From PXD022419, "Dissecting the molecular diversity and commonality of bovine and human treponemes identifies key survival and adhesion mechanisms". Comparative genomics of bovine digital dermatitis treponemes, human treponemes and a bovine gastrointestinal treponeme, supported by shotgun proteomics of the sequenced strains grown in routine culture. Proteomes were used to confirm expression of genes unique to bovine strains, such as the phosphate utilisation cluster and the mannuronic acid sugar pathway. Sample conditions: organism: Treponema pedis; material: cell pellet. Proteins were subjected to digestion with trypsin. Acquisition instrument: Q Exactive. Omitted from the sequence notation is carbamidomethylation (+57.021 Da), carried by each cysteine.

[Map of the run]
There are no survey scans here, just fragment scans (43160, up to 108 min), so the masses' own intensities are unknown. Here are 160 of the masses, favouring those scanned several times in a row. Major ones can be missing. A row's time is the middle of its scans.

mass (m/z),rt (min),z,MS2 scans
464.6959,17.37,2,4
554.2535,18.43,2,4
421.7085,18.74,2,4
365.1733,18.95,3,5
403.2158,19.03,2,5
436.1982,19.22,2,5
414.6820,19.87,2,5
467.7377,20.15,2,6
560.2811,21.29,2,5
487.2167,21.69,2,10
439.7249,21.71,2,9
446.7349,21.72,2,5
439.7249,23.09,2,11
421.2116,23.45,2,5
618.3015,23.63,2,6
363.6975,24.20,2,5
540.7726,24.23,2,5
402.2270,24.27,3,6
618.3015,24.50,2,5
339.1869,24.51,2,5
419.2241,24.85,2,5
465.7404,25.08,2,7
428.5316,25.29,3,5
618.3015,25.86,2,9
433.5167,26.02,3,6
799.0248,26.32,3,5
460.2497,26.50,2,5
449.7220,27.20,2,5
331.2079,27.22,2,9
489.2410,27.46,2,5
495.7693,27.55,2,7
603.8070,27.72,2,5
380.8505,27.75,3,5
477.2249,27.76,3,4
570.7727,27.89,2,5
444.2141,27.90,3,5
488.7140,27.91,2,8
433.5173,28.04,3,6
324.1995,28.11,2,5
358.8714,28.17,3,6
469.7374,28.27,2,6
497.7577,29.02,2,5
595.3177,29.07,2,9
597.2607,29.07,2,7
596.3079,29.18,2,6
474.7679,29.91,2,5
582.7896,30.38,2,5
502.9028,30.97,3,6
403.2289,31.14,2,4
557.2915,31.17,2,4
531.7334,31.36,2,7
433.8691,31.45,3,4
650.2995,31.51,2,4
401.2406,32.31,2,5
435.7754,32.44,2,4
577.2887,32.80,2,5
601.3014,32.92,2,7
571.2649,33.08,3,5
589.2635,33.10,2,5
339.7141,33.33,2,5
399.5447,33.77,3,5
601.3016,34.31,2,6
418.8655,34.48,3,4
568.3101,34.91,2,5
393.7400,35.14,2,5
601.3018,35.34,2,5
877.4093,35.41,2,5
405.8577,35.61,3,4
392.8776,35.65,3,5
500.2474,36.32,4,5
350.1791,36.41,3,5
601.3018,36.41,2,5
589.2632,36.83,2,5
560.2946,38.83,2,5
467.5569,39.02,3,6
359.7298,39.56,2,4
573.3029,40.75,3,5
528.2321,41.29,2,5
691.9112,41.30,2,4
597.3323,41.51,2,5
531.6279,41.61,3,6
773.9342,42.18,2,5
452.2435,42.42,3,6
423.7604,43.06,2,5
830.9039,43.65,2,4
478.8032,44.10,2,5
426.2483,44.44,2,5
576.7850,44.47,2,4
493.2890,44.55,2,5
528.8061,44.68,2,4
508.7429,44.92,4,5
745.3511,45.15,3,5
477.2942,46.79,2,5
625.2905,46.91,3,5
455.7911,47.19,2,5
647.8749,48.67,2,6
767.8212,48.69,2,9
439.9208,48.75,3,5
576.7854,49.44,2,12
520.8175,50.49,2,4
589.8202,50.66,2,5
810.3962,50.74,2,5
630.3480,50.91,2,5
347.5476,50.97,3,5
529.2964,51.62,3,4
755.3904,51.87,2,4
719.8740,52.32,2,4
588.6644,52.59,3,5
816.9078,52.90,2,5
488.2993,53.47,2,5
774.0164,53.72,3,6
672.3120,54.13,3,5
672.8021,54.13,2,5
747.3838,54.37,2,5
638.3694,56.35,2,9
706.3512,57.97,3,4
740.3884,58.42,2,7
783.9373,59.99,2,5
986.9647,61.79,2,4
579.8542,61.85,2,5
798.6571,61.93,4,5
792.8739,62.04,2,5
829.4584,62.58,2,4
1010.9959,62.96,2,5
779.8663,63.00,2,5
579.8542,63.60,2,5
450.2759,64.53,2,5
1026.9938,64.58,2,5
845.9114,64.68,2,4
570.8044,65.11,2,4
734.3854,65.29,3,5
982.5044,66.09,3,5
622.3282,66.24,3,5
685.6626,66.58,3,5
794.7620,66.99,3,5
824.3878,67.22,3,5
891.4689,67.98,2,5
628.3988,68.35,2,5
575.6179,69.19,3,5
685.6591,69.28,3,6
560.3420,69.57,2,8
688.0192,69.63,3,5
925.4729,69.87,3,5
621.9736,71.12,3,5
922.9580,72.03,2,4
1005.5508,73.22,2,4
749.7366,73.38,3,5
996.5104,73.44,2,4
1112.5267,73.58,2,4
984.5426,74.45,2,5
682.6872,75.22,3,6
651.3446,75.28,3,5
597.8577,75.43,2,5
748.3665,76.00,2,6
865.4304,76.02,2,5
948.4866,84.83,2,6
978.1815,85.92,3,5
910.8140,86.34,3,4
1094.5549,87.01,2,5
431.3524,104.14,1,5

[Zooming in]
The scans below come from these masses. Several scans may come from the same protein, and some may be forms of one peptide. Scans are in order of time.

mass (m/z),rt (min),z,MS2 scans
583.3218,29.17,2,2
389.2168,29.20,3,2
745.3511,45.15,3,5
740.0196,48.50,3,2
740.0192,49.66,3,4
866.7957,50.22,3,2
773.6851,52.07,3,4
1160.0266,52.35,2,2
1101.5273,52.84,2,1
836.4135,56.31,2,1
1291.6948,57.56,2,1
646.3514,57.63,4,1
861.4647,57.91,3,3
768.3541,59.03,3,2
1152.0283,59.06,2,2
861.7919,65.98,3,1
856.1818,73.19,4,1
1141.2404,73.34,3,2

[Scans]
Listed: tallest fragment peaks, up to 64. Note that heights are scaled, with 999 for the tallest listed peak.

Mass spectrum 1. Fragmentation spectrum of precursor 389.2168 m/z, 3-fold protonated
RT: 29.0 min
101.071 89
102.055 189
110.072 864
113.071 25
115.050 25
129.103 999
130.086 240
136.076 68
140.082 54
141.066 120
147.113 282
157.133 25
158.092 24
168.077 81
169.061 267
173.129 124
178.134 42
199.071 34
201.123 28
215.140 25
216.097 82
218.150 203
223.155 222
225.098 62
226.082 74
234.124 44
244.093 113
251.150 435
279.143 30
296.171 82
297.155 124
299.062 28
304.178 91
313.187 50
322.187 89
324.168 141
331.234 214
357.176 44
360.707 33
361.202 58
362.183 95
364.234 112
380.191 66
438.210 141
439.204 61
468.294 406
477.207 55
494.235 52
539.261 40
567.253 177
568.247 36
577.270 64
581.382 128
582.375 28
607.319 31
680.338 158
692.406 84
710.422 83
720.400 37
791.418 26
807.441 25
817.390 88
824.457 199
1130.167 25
Suggested sequence: QGGVNELHLAK 99%
Annotation: 147.113 is y1 +K, 218.150 is y2 +A, 331.234 is y3 +L, 468.294 is y4 +H, 581.382 is y5 +L, 710.422 is y6 +E, 824.457 is y7 +N, 129.103 is y1-H2O, 130.086 is y1-NH3, 201.123 is y2-NH3, 692.406 is y6-H2O, 807.441 is y7-NH3, 168.077 is b2-H2O, 169.061 is b2-NH3, 225.098 is b3-H2O, 226.082 is b3-NH3, 324.168 is b4-H2O, 438.210 is b5-H2O, 567.253 is b6-H2O, 680.338 is b7-H2O, 817.390 is b8-H2O, 101.071 is a1, 158.092 is a2, 115.050 is internal GG, 216.097 is internal NE-CO, 223.155 is internal LH-CO, 244.093 is internal NE, 251.150 is internal LH, 322.187 is internal HLA, 357.176 is internal NEL, 362.183 is internal ELH-H2O, 364.234 is internal LHL, 380.191 is internal ELH, 494.235 is internal NELH, 102.055 is Imm-E, 110.072 is Imm-H

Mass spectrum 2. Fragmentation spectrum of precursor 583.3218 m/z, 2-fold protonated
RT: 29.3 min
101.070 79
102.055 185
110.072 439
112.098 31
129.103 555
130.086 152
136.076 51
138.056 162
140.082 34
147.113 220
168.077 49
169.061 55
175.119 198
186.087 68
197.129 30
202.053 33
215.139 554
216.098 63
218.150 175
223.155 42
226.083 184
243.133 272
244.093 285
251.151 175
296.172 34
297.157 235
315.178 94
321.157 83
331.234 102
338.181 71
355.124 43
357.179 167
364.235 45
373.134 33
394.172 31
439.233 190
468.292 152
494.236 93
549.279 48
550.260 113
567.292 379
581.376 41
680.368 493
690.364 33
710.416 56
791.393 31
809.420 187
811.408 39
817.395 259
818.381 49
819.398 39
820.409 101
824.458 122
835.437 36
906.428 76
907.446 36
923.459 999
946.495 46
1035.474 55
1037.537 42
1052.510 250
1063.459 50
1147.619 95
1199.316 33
The same neutral mass as scan 1, at another charge and at about the same time. Recurring here: that scan's y1, y2, y3, y4, y5, y6 and y7.
Suggested sequence: QGGVNELHLAK 99%
Annotation: 147.113 is y1 +K, 218.150 is y2 +A, 331.234 is y3 +L, 468.292 is y4 +H, 581.376 is y5 +L, 710.416 is y6 +E, 824.458 is y7 +N, 186.087 is b2 +QG, 129.103 is y1-H2O, 130.086 is y1-NH3, 168.077 is b2-H2O, 169.061 is b2-NH3, 226.083 is b3-NH3, 817.395 is b8-H2O, 818.381 is b8-NH3, 101.070 is a1, 357.179 is internal NEL, 364.235 is internal LHL, 494.236 is internal NELH, 102.055 is Imm-E, 110.072 is Imm-H

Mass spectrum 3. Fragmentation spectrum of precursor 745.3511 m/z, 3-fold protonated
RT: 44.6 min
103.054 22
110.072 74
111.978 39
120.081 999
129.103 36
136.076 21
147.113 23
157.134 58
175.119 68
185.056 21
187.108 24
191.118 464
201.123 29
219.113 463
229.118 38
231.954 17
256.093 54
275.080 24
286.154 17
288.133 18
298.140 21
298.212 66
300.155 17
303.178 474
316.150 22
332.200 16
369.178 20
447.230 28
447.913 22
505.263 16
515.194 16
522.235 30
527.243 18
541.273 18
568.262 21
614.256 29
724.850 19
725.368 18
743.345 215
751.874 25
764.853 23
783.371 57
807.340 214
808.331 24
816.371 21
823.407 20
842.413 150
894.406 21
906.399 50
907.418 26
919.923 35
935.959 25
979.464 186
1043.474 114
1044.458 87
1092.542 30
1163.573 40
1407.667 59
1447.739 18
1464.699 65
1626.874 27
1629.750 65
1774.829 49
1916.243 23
Suggested sequence: FALDSATGPM[+15.9949]ALHVGANM[+15.9949]DQR 99%
Annotation: 175.119 is y1 +R, 303.178 is y2 +Q, 807.340 is y7, 906.399 is y8 +V, 1043.474 is y9 +H, 522.235 is y9^2, 764.853 is y14^2, 1629.750 is y15 +T, 894.406 is y17^2 +SA, 219.113 is b2 +FA, 332.200 is b3 +L, 447.230 is b4 +D, 286.154 is y2-NH3, 743.345 is y7-CH4SO, 979.464 is y9-CH4SO, 1464.699 is y14-CH4SO, 842.413 is b9-H2O, 191.118 is a2, 201.123 is internal LD-CO, 229.118 is internal LD, 298.140 is internal LDS-H2O, 300.155 is internal ALD, 316.150 is internal LDS, 110.072 is Imm-H, 120.081 is Imm-F

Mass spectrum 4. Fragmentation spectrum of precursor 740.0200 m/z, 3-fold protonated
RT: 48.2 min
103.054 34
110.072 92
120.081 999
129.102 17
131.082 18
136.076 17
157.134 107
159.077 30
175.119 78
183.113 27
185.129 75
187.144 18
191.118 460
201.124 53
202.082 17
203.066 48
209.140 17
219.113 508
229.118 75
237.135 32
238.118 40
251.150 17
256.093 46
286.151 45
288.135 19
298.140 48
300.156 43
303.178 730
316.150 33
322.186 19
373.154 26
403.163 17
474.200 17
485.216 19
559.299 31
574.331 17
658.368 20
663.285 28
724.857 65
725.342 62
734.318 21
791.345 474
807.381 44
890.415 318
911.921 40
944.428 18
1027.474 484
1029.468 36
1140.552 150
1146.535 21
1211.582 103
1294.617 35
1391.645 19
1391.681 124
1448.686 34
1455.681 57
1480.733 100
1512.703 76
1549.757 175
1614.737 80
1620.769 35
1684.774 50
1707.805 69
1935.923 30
Against scan 3, the neutral mass is about 15.99 Da lighter. The peaks in common include that scan's b2, y1 and y2. Moved by the same mass: scan 3's y7 to 791.345, y8 to 890.415, y9 to 1027.474.
Suggested sequence: FALDSATGPM[+15.9949]ALHVGANMDQR 99%
Annotation: 175.119 is y1 +R, 303.178 is y2 +Q, 663.285 is y5 +NMD, 734.318 is y6 +A, 791.345 is y7 +G, 890.415 is y8 +V, 1027.474 is y9 +H, 1140.552 is y10 +L, 1211.582 is y11 +A, 1455.681 is y13 +PM[+15.9949], 1512.703 is y14 +G, 807.381 is y15^2 +T, 1684.774 is y16 +A, 219.113 is b2 +FA, 286.151 is y2-NH3, 1391.681 is y13-CH4SO, 1549.757 is y15-CH4SO, 1935.923 is y19-CH4SO, 191.118 is a2, 131.082 is internal SA-CO, 157.134 is internal AL-CO, 159.077 is internal SA, 185.129 is internal AL, 201.124 is internal LD-CO, 203.066 is internal DS, 209.140 is internal HV-CO, 229.118 is internal LD, 237.135 is internal HV, 251.150 is internal LH, 298.140 is internal LDS-H2O, 300.156 is internal ALD, 316.150 is internal LDS, 322.186 is internal ALH, 373.154 is internal GPM[+15.9949]A, 403.163 is internal TGPM[+15.9949], 110.072 is Imm-H, 120.081 is Imm-F

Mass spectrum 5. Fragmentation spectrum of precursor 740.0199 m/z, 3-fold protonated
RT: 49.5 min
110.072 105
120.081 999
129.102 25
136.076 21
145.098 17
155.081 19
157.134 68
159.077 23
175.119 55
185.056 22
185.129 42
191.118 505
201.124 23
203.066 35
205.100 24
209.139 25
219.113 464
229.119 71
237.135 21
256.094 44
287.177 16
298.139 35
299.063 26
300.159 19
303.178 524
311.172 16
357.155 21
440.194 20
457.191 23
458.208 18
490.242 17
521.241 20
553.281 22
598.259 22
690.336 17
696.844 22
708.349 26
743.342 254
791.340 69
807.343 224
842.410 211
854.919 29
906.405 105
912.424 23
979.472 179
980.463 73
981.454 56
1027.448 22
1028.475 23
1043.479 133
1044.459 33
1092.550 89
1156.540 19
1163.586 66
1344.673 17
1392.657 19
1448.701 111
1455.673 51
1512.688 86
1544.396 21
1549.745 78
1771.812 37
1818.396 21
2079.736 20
Same precursor as scan 4. A modification may sit on another residue here, which would move the fragments between the two sites. The peaks in common include scan 4's b2, y1, y2, y13 and y14.
Suggested sequence: FALDSATGPMALHVGANM[+15.9949]DQR 99%
Annotation: 175.119 is y1 +R, 303.178 is y2 +Q, 807.343 is y7, 906.405 is y8 +V, 1043.479 is y9 +H, 1156.540 is y10 +L, 1455.673 is y13 +PMA, 1512.688 is y14 +G, 1771.812 is y17 +SAT, 219.113 is b2 +FA, 743.342 is y7-CH4SO, 979.472 is y9-CH4SO, 1092.550 is y10-CH4SO, 1163.586 is y11-CH4SO, 1448.701 is y14-CH4SO, 1549.745 is y15-CH4SO, 842.410 is b9-H2O, 191.118 is a2, 155.081 is internal GP, 157.134 is internal AL-CO, 159.077 is internal SA, 185.056 is internal DS-H2O, 185.129 is internal AL, 201.124 is internal LD-CO, 203.066 is internal DS, 209.139 is internal HV-CO, 229.119 is internal LD, 237.135 is internal HV, 357.155 is internal GPMA, 110.072 is Imm-H, 120.081 is Imm-F

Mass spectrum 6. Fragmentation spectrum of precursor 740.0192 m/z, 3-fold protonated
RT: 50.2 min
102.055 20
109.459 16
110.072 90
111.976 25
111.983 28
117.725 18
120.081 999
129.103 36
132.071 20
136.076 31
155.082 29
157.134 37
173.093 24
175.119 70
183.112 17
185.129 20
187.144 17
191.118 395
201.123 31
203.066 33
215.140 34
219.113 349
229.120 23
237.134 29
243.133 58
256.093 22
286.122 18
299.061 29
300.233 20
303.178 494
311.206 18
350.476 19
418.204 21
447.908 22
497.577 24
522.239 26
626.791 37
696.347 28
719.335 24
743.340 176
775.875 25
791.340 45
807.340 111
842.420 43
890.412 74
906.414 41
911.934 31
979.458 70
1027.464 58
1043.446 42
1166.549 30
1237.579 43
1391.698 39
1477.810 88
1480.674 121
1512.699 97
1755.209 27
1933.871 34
The same precursor as scan 5. A modification may sit on another residue here, which would move the fragments between the two sites. The peaks in common include scan 5's b2, y1, y2 and y14.
Suggested sequence: FALDSATGPM[+15.9949]ALHVGANMDQR 60% / FALDSATGPMALHVGANM[+15.9949]DQR 30%
These differ only in where the modification sits.
Annotation (first sequence): 175.119 is y1 +R, 303.178 is y2 +Q, 418.204 is y3 +D, 791.340 is y7, 890.412 is y8 +V, 1027.464 is y9 +H, 1512.699 is y14, 219.113 is b2 +FA, 719.335 is y13-H2O^2, 191.118 is a2, 155.082 is internal GP, 157.134 is internal AL-CO, 173.093 is internal AT, 185.129 is internal AL, 201.123 is internal LD-CO, 203.066 is internal DS, 229.120 is internal LD, 237.134 is internal HV, 110.072 is Imm-H, 120.081 is Imm-F

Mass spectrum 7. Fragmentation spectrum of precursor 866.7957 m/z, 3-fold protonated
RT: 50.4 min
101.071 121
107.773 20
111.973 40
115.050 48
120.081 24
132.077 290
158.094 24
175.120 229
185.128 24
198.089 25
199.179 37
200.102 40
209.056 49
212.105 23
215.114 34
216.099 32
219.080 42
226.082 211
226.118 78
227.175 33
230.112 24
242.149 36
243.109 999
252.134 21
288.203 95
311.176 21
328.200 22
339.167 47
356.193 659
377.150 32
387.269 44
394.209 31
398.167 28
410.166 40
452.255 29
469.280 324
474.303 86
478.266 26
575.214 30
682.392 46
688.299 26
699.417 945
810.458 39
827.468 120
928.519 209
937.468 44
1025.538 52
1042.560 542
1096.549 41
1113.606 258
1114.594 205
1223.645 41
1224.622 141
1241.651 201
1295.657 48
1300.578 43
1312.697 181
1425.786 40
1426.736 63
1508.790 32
Suggested sequence: NQILIQSGTAM[+15.9949]LAQANTQPQSVIR 99%
Annotation: 175.120 is y1 +R, 288.203 is y2 +I, 387.269 is y3 +V, 474.303 is y4 +S, 699.417 is y6 +PQ, 827.468 is y7 +Q, 928.519 is y8 +T, 1042.560 is y9 +N, 1113.606 is y10 +A, 1241.651 is y11 +Q, 1312.697 is y12 +A, 1425.786 is y13 +L, 243.109 is b2 +NQ, 356.193 is b3 +I, 469.280 is b4 +L, 158.094 is y1-NH3, 682.392 is y6-NH3, 810.458 is y7-NH3, 1025.538 is y9-NH3, 1223.645 is y11-H2O, 1224.622 is y11-NH3, 1295.657 is y12-NH3, 226.082 is b2-NH3, 339.167 is b3-NH3, 452.255 is b4-NH3, 215.114 is a2, 328.200 is a3, 185.128 is internal LA, 198.089 is internal QS-H2O, 199.179 is internal IL-CO, 200.102 is internal AQ, 212.105 is internal TQ-H2O, 216.099 is internal QS, 219.080 is internal AM[+15.9949], 226.118 is internal QP, 227.175 is internal IL, 230.112 is internal TQ, 242.149 is internal QI, 377.150 is internal GTAM[+15.9949], 101.071 is Imm-Q

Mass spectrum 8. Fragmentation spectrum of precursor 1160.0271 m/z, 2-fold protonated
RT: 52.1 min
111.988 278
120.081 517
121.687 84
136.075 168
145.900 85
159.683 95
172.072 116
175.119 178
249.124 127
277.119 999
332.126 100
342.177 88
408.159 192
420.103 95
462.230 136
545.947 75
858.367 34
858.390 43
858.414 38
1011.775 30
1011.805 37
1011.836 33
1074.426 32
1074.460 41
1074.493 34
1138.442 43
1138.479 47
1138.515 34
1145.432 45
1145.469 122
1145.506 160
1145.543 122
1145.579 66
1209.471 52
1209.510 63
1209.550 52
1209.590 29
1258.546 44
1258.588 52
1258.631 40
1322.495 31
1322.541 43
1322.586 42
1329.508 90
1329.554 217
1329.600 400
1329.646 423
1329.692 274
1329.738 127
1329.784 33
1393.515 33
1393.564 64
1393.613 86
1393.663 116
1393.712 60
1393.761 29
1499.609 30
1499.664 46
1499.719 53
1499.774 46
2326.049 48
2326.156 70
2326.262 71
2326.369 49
Suggested sequence: FEMAYNGIAIASENM[+15.9949]QAAESR 90%
Annotation: 175.119 is y1 +R, 462.230 is y4 +AES, 1138.479 is y10, 1209.510 is y11 +A, 1322.586 is y12 +I, 277.119 is b2 +FE, 408.159 is b3 +M, 1329.646 is y13-CH4SO, 249.124 is a2, 332.126 is internal EMA, 120.081 is Imm-F, 136.075 is Imm-Y

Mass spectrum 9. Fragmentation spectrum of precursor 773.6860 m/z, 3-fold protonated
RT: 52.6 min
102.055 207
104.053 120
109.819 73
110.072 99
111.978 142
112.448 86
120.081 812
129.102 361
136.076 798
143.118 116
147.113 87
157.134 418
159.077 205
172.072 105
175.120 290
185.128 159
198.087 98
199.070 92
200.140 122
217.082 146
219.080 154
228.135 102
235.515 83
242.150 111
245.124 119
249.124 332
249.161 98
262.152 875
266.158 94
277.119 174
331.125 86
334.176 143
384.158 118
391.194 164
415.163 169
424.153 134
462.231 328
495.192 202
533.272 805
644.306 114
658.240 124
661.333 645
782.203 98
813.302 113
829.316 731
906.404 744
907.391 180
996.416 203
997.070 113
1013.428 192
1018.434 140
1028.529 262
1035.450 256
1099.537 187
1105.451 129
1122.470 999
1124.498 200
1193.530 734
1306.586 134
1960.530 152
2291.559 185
Same neutral mass as scan 8, at another charge. A modification may sit on another residue here, which would move the fragments between the two sites. Recurring here: that scan's b2, y1 and y4.
Suggested sequence: FEM[+15.9949]AYNGIAIASENMQAAESR 99%
Annotation: 175.120 is y1 +R, 262.152 is y2 +S, 391.194 is y3 +E, 462.231 is y4 +A, 533.272 is y5 +A, 661.333 is y6 +Q, 906.404 is y8 +NM, 1035.450 is y9 +E, 1122.470 is y10 +S, 1193.530 is y11 +A, 1306.586 is y12 +I, 277.119 is b2 +FE, 424.153 is b3 +M[+15.9949], 495.192 is b4 +A, 829.316 is b7 +YNG, 1013.428 is b9 +IA, 245.124 is y2-NH3, 644.306 is y6-NH3, 1018.434 is y9-NH3, 1105.451 is y10-NH3, 996.416 is b9-NH3, 249.124 is a2, 157.134 is internal IA-CO, 159.077 is internal AS, 172.072 is internal NG, 185.128 is internal IA, 199.070 is internal SE-H2O, 217.082 is internal SE, 219.080 is internal M[+15.9949]A, 242.150 is internal GIA, 331.125 is internal SEN, 102.055 is Imm-E, 104.053 is Imm-M, 120.081 is Imm-F, 136.076 is Imm-Y

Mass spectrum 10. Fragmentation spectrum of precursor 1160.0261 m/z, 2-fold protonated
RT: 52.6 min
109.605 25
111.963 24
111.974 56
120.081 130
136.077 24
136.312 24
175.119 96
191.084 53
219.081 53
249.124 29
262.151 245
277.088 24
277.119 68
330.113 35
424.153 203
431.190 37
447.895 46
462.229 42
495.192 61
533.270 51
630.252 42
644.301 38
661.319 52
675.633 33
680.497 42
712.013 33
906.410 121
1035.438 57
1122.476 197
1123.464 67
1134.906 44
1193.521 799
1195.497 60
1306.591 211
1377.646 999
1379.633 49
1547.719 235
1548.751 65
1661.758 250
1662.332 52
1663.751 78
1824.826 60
The same neutral mass as scan 9, at another charge and at about the same time. The peaks in common include that scan's y4, y5, y6, y8, y9, y10, y11 and y12.
Suggested sequence: FEM[+15.9949]AYNGIAIASENMQAAESR 99%
Annotation: 175.119 is y1 +R, 262.151 is y2 +S, 462.229 is y4 +AE, 533.270 is y5 +A, 661.319 is y6 +Q, 906.410 is y8 +NM, 1035.438 is y9 +E, 1122.476 is y10 +S, 1193.521 is y11 +A, 1306.591 is y12 +I, 1377.646 is y13 +A, 1547.719 is y15 +GI, 1824.826 is y17 +YN, 277.119 is b2 +FE, 424.153 is b3 +M[+15.9949], 495.192 is b4 +A, 644.301 is y6-NH3, 431.190 is b4-CH4SO, 249.124 is a2, 191.084 is internal M[+15.9949]A-CO, 219.081 is internal M[+15.9949]A, 120.081 is Imm-F, 136.077 is Imm-Y

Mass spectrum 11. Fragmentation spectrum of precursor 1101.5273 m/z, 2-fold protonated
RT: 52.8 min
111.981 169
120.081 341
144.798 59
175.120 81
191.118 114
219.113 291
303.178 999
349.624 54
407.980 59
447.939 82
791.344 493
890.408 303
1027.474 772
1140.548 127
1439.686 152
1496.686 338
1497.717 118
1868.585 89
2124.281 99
Against scan 5, the neutral mass is about 16.00 Da lighter. Shared peaks include scan 5's b2, y1 and y2. Shifted by that mass: scan 5's y7 to 791.344, y8 to 890.408, y9 to 1027.474, y10 to 1140.548, y13 to 1439.686.
Suggested sequence: FALDSATGPMALHVGANMDQR 90%
Annotation: 175.120 is y1 +R, 303.178 is y2 +Q, 791.344 is y7, 890.408 is y8 +V, 1027.474 is y9 +H, 1140.548 is y10 +L, 1439.686 is y13 +PMA, 1496.686 is y14 +G, 219.113 is b2 +FA, 191.118 is a2, 120.081 is Imm-F

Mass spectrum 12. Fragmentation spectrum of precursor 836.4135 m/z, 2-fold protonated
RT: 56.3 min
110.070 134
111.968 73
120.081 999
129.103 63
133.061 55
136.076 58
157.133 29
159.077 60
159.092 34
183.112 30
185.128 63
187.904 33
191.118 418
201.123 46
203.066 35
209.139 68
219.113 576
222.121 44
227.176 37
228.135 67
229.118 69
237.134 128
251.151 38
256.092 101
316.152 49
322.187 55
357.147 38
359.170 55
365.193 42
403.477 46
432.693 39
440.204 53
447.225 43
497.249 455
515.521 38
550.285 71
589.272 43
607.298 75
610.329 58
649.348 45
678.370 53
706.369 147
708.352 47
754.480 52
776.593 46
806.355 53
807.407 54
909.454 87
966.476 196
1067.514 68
Compared with scan 11, the neutral mass is about 530.23 Da lighter. Shared peaks include that scan's b2. Moved by the same mass: scan 11's y9 to 497.249 (y5 here), y10 to 610.329 (y6 here), y13 to 909.454 (y9 here), y14 to 966.476 (y10 here).
Suggested sequence: FALDSATGPMALHVGAN 99%
Annotation: 133.061 is y1 +N, 497.249 is y5, 610.329 is y6 +L, 909.454 is y9 +PMA, 966.476 is y10 +G, 1067.514 is y11 +T, 219.113 is b2 +FA, 447.225 is b4 +LD, 706.369 is b14^2, 191.118 is a2, 157.133 is internal AL-CO, 159.077 is internal SA, 185.128 is internal AL, 201.123 is internal LD-CO, 203.066 is internal DS, 209.139 is internal HV-CO, 228.135 is internal VGA, 229.118 is internal LD, 237.134 is internal HV, 251.151 is internal LH, 316.152 is internal LDS, 322.187 is internal ALH, 365.193 is internal HVGA, 550.285 is internal PMALH, 649.348 is internal PMALHV, 110.070 is Imm-H, 120.081 is Imm-F

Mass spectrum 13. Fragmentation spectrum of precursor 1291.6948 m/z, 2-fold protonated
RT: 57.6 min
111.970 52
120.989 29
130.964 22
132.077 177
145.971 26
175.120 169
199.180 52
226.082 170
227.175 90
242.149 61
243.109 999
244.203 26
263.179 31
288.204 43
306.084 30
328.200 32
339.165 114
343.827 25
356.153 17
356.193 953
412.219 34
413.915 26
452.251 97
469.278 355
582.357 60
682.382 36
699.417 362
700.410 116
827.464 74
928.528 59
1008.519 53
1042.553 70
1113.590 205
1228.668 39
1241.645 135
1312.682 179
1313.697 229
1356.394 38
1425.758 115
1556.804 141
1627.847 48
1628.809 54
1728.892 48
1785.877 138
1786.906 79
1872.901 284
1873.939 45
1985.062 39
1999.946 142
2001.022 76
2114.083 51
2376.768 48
Against scan 7, the neutral mass is about 15.99 Da lighter. Recurring here: that scan's y6, y7, y8, y9, y10, y11, y12 and y13.
Suggested sequence: NQILIQSGTAMLAQANTQPQSVIR 99%
Annotation: 175.120 is y1 +R, 288.204 is y2 +I, 699.417 is y6, 827.464 is y7 +Q, 928.528 is y8 +T, 1042.553 is y9 +N, 1113.590 is y10 +A, 1241.645 is y11 +Q, 1312.682 is y12 +A, 1425.758 is y13 +L, 1556.804 is y14 +M, 1627.847 is y15 +A, 1728.892 is y16 +T, 2001.022 is y19 +QSG, 2114.083 is y20 +I, 243.109 is b2 +NQ, 356.193 is b3 +I, 469.278 is b4 +L, 582.357 is b5 +I, 682.382 is y6-NH3, 226.082 is b2-NH3, 339.165 is b3-NH3, 452.251 is b4-NH3, 328.200 is a3, 199.180 is internal IL-CO, 227.175 is internal IL, 242.149 is internal QI, 412.219 is internal PQSV

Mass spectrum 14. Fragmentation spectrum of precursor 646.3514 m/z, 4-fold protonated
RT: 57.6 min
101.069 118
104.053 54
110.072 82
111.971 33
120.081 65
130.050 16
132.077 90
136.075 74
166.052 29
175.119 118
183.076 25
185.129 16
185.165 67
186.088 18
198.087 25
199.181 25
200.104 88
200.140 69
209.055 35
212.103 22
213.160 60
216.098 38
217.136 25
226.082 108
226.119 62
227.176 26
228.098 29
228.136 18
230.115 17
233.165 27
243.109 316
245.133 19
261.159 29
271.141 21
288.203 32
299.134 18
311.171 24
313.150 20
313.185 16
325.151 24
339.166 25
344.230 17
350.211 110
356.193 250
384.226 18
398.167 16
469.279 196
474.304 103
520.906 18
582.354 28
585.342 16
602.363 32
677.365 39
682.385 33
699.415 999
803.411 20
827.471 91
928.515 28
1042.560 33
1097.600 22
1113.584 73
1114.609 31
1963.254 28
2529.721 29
The same neutral mass as scan 13, in a different charge state and at about the same time. Recurring here: scan 13's b3, b4, y1, y2, y6, y7, y8 and y9.
Suggested sequence: NQILIQSGTAMLAQANTQPQSVIR 99%
Annotation: 175.119 is y1 +R, 288.203 is y2 +I, 474.304 is y4 +SV, 602.363 is y5 +Q, 699.415 is y6 +P, 350.211 is y6^2, 827.471 is y7 +Q, 928.515 is y8 +T, 1042.560 is y9 +N, 243.109 is b2 +NQ, 356.193 is b3 +I, 469.279 is b4 +L, 585.342 is y5-NH3, 682.385 is y6-NH3, 226.082 is b2-NH3, 339.166 is b3-NH3, 185.129 is internal LA, 185.165 is internal VI-CO, 186.088 is internal AN, 198.087 is internal QS-H2O, 199.181 is internal IL-CO, 200.104 is internal AQ, 212.103 is internal TQ-H2O, 213.160 is internal VI, 216.098 is internal QS, 217.136 is internal ML-CO, 226.119 is internal QP, 227.176 is internal IL, 230.115 is internal TQ, 245.133 is internal ML, 271.141 is internal AQA, 313.150 is internal PQS, 313.185 is internal LAQ, 384.226 is internal LAQA, 104.053 is Imm-M

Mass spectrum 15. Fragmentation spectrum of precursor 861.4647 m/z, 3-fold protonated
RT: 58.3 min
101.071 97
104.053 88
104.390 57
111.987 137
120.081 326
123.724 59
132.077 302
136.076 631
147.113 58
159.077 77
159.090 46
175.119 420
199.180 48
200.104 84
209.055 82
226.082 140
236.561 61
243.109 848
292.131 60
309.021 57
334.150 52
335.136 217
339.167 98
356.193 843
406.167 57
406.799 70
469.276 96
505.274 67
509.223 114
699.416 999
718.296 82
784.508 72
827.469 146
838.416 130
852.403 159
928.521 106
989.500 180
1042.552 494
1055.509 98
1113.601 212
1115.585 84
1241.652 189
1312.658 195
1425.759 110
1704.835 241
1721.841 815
The same neutral mass as scan 13, in a different charge state. Recurring here: scan 13's b4, y1, y6, y7, y8, y9, y10 and y11.
Suggested sequence: NQILIQSGTAMLAQANTQPQSVIR 90%
Annotation: 175.119 is y1 +R, 699.416 is y6, 827.469 is y7 +Q, 928.521 is y8 +T, 1042.552 is y9 +N, 1113.601 is y10 +A, 1241.652 is y11 +Q, 243.109 is b2 +NQ, 356.193 is b3 +I, 469.276 is b4 +L, 226.082 is b2-NH3, 339.167 is b3-NH3, 159.077 is internal GT, 200.104 is internal AQ, 101.071 is Imm-Q, 104.053 is Imm-M

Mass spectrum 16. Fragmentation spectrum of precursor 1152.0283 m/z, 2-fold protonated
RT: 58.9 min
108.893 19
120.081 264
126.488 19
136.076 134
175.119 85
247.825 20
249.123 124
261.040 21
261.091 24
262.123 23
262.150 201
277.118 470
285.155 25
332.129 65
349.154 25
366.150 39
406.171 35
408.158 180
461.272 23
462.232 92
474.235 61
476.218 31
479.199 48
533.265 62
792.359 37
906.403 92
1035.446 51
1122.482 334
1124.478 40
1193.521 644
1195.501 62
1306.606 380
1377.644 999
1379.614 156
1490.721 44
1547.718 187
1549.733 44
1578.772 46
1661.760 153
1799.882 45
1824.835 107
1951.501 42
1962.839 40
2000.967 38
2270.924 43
Relative to scan 9, the neutral mass is about 15.99 Da lighter. The peaks in common include that scan's y2, y4, y5, y8, y9, y10, y11 and y12. Shifted by that mass: that scan's b3 to 408.158, b4 to 479.199.
Suggested sequence: FEMAYNGIAIASENMQAAESR 99%
Annotation: 175.119 is y1 +R, 262.150 is y2 +S, 462.232 is y4 +AE, 533.265 is y5 +A, 792.359 is y7 +MQ, 906.403 is y8 +N, 1035.446 is y9 +E, 1122.482 is y10 +S, 1193.521 is y11 +A, 1306.606 is y12 +I, 1377.644 is y13 +A, 1490.721 is y14 +I, 1547.718 is y15 +G, 1661.760 is y16 +N, 1824.835 is y17 +Y, 277.118 is b2 +FE, 408.158 is b3 +M, 479.199 is b4 +A, 1379.614 is b13-H2O, 249.123 is a2, 261.091 is internal EM, 285.155 is internal NGI, 332.129 is internal EMA, 366.150 is internal MAY, 406.171 is internal AYNG, 120.081 is Imm-F, 136.076 is Imm-Y

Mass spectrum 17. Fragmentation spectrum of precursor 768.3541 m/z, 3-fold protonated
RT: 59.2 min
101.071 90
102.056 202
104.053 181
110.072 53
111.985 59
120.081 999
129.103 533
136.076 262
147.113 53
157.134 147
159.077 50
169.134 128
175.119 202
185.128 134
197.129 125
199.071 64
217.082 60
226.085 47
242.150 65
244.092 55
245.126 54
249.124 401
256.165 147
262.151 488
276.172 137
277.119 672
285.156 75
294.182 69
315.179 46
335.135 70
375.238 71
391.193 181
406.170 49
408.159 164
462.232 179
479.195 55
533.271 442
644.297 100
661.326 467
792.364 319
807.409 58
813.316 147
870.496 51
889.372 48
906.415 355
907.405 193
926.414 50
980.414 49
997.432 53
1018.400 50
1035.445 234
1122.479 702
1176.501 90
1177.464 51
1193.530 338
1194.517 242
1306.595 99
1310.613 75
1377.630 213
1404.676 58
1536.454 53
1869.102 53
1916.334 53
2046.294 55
Same neutral mass as scan 16, at another charge and at about the same time. Recurring here: that scan's y5, y7, y8, y9, y10, y11, y12 and y13.
Suggested sequence: FEMAYNGIAIASENMQAAESR 99%
Annotation: 175.119 is y1 +R, 262.151 is y2 +S, 391.193 is y3 +E, 462.232 is y4 +A, 533.271 is y5 +A, 661.326 is y6 +Q, 792.364 is y7 +M, 906.415 is y8 +N, 1035.445 is y9 +E, 1122.479 is y10 +S, 1193.530 is y11 +A, 1306.595 is y12 +I, 1377.630 is y13 +A, 277.119 is b2 +FE, 408.159 is b3 +M, 479.195 is b4 +A, 813.316 is b7 +YNG, 926.414 is b8 +I, 997.432 is b9 +A, 245.126 is y2-NH3, 644.297 is y6-NH3, 889.372 is y8-NH3, 1176.501 is y11-NH3, 980.414 is b9-NH3, 249.124 is a2, 157.134 is internal IA-CO, 159.077 is internal AS, 185.128 is internal IA, 199.071 is internal SE-H2O, 217.082 is internal SE, 226.085 is internal EN-H2O, 242.150 is internal GIA, 244.092 is internal EN, 256.165 is internal AIA, 285.156 is internal NGI, 335.135 is internal YNG, 406.170 is internal AYNG, 101.071 is Imm-Q, 102.056 is Imm-E, 104.053 is Imm-M, 120.081 is Imm-F, 136.076 is Imm-Y

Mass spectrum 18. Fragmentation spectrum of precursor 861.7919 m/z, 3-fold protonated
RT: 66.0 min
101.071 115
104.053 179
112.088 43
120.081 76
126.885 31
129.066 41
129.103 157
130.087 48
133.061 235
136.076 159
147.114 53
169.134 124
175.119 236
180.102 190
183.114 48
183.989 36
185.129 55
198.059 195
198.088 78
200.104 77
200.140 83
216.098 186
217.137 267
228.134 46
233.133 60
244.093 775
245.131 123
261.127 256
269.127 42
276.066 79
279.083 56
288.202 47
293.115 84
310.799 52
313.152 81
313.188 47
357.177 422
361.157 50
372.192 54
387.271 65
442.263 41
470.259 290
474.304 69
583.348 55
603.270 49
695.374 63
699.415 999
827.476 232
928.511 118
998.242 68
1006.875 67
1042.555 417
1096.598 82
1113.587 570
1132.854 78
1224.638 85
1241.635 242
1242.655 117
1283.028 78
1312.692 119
Compared with scan 14, this peptide measures about 0.98 Da heavier. Shared peaks include scan 14's y1, y2, y4, y6, y7, y8 and y9. Moved by the same mass: scan 14's b2 to 244.093, b3 to 357.177, b4 to 470.259.
Suggested sequence: N[+0.9840]QILIQSGTAMLAQANTQPQSVIR 85% / NQ[+0.9840]ILIQSGTAMLAQANTQPQSVIR 15%
These differ only in where the modification sits.
Annotation (first sequence): 175.119 is y1 +R, 288.202 is y2 +I, 387.271 is y3 +V, 474.304 is y4 +S, 699.415 is y6 +PQ, 827.476 is y7 +Q, 928.511 is y8 +T, 1042.555 is y9 +N, 1113.587 is y10 +A, 1241.635 is y11 +Q, 1312.692 is y12 +A, 244.093 is b2 +N[+0.9840]Q, 357.177 is b3 +I, 470.259 is b4 +L, 583.348 is b5 +I, 1224.638 is y11-NH3, 216.098 is a2, 442.263 is a4, 185.129 is internal LA, 200.104 is internal AQ, 217.137 is internal ML-CO, 245.131 is internal ML, 313.152 is internal PQS, 313.188 is internal LAQ, 101.071 is Imm-Q, 104.053 is Imm-M, 112.088 is Imm-R-NH3

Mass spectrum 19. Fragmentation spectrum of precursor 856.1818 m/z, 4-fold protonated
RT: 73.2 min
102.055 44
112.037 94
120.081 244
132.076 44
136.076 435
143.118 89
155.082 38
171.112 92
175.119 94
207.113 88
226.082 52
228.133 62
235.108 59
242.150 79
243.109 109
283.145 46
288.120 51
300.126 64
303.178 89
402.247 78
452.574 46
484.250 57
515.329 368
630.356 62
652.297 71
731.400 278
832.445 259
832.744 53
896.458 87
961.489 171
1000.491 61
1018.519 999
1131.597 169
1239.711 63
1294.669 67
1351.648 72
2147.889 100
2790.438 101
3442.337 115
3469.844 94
Suggested sequence: GLNQAGQNIQNGVSFIQATEGYLGETTDIVQR 90%
Annotation: 175.119 is y1 +R, 303.178 is y2 +Q, 402.247 is y3 +V, 515.329 is y4 +I, 630.356 is y5 +D, 731.400 is y6 +T, 832.445 is y7 +T, 961.489 is y8 +E, 1018.519 is y9 +G, 1131.597 is y10 +L, 171.112 is b2 +GL, 484.250 is b5 +NQA, 896.458 is b9, 1294.669 is b13, 1000.491 is y9-H2O, 652.297 is b7-NH3, 143.118 is a2, 207.113 is internal SF-CO, 228.133 is internal LN, 235.108 is internal SF, 242.150 is internal IQ, 243.109 is internal NQ, 288.120 is internal TEG, 102.055 is Imm-E, 120.081 is Imm-F, 136.076 is Imm-Y

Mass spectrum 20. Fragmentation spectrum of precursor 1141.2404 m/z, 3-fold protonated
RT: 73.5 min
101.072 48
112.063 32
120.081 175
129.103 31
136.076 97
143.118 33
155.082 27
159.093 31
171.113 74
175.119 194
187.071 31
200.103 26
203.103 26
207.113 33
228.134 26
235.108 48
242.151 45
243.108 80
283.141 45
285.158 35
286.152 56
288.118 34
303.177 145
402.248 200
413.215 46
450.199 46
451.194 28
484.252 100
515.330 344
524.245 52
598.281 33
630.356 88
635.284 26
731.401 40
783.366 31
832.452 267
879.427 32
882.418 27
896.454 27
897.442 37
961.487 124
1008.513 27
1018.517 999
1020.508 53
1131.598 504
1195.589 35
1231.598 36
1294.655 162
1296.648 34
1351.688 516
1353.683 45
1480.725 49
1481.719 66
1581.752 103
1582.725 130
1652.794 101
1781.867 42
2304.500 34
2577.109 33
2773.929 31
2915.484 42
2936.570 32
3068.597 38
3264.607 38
The same neutral mass as scan 19, in a different charge state and at about the same time. The peaks in common include scan 19's y3, y4, y5, y6, y7, y8, y9 and y10.
Suggested sequence: GLNQAGQNIQNGVSFIQATEGYLGETTDIVQR 99%
Annotation: 175.119 is y1 +R, 303.177 is y2 +Q, 402.248 is y3 +V, 515.330 is y4 +I, 630.356 is y5 +D, 731.401 is y6 +T, 832.452 is y7 +T, 961.487 is y8 +E, 1018.517 is y9 +G, 1131.598 is y10 +L, 1351.688 is y12 +GY, 1480.725 is y13 +E, 1652.794 is y15 +AT, 171.113 is b2 +GL, 285.158 is b3 +N, 413.215 is b4 +Q, 484.252 is b5 +A, 783.366 is b8 +GQN, 896.454 is b9 +I, 1195.589 is b12 +QNG, 1294.655 is b13 +V, 286.152 is y2-NH3, 882.418 is y16-NH3^2, 524.245 is b6-NH3, 879.427 is b9-NH3, 143.118 is a2, 187.071 is internal EG, 200.103 is internal QA, 203.103 is internal TT, 207.113 is internal SF-CO, 228.134 is internal LN, 235.108 is internal SF, 242.151 is internal IQ, 243.108 is internal NQ, 288.118 is internal TEG, 101.072 is Imm-Q, 120.081 is Imm-F, 136.076 is Imm-Y, 1481.719 is y13 iso1

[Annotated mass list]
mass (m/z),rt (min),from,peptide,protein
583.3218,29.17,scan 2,QGGVNELHLAK,Flagellin (S5ZWC7)
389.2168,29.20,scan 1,QGGVNELHLAK,Flagellin (S5ZWC7)
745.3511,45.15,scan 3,FALDSATGPM[+15.9949]ALHVGANM[+15.9949]DQR,Flagellin (S5ZWC7)
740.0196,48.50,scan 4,FALDSATGPM[+15.9949]ALHVGANMDQR,Flagellin (S5ZWC7)
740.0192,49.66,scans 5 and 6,FALDSATGPMALHVGANM[+15.9949]DQR,Flagellin (S5ZWC7)
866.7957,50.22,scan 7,NQILIQSGTAM[+15.9949]LAQANTQPQSVIR,Flagellin (S5ZWC7)
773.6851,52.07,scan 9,FEM[+15.9949]AYNGIAIASENMQAAESR,Flagellin (S5ZWC7)
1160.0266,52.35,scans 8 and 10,FEM[+15.9949]AYNGIAIASENMQAAESR,Flagellin (S5ZWC7)
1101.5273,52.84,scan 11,FALDSATGPMALHVGANMDQR,Flagellin (S5ZWC7)
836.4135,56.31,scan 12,FALDSATGPMALHVGAN,Flagellin (S5ZWC7)
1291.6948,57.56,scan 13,NQILIQSGTAMLAQANTQPQSVIR,Flagellin (S5ZWC7)
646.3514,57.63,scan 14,NQILIQSGTAMLAQANTQPQSVIR,Flagellin (S5ZWC7)
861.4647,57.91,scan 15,NQILIQSGTAMLAQANTQPQSVIR,Flagellin (S5ZWC7)
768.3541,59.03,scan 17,FEMAYNGIAIASENMQAAESR,Flagellin (S5ZWC7)
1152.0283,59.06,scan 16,FEMAYNGIAIASENMQAAESR,Flagellin (S5ZWC7)
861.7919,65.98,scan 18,N[+0.9840]QILIQSGTAMLAQANTQPQSVIR (site uncertain),Flagellin (S5ZWC7)
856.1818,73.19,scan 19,GLNQAGQNIQNGVSFIQATEGYLGETTDIVQR,Flagellin (S5ZWC7)
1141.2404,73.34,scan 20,GLNQAGQNIQNGVSFIQATEGYLGETTDIVQR,Flagellin (S5ZWC7)

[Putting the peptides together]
- Scans 1, 2, 3, 4, 5, 6, 7, 8, 9, 10, 11, 12, 13, 14, 15, 16, 17, 18, 19 and 20: 6 peptides of Flagellin (TPE_2206, S5ZWC7, Treponema pedis). These scans cover residues 9-19, 52-83, 134-154, 217-237 and 253-276 of its 279 residues.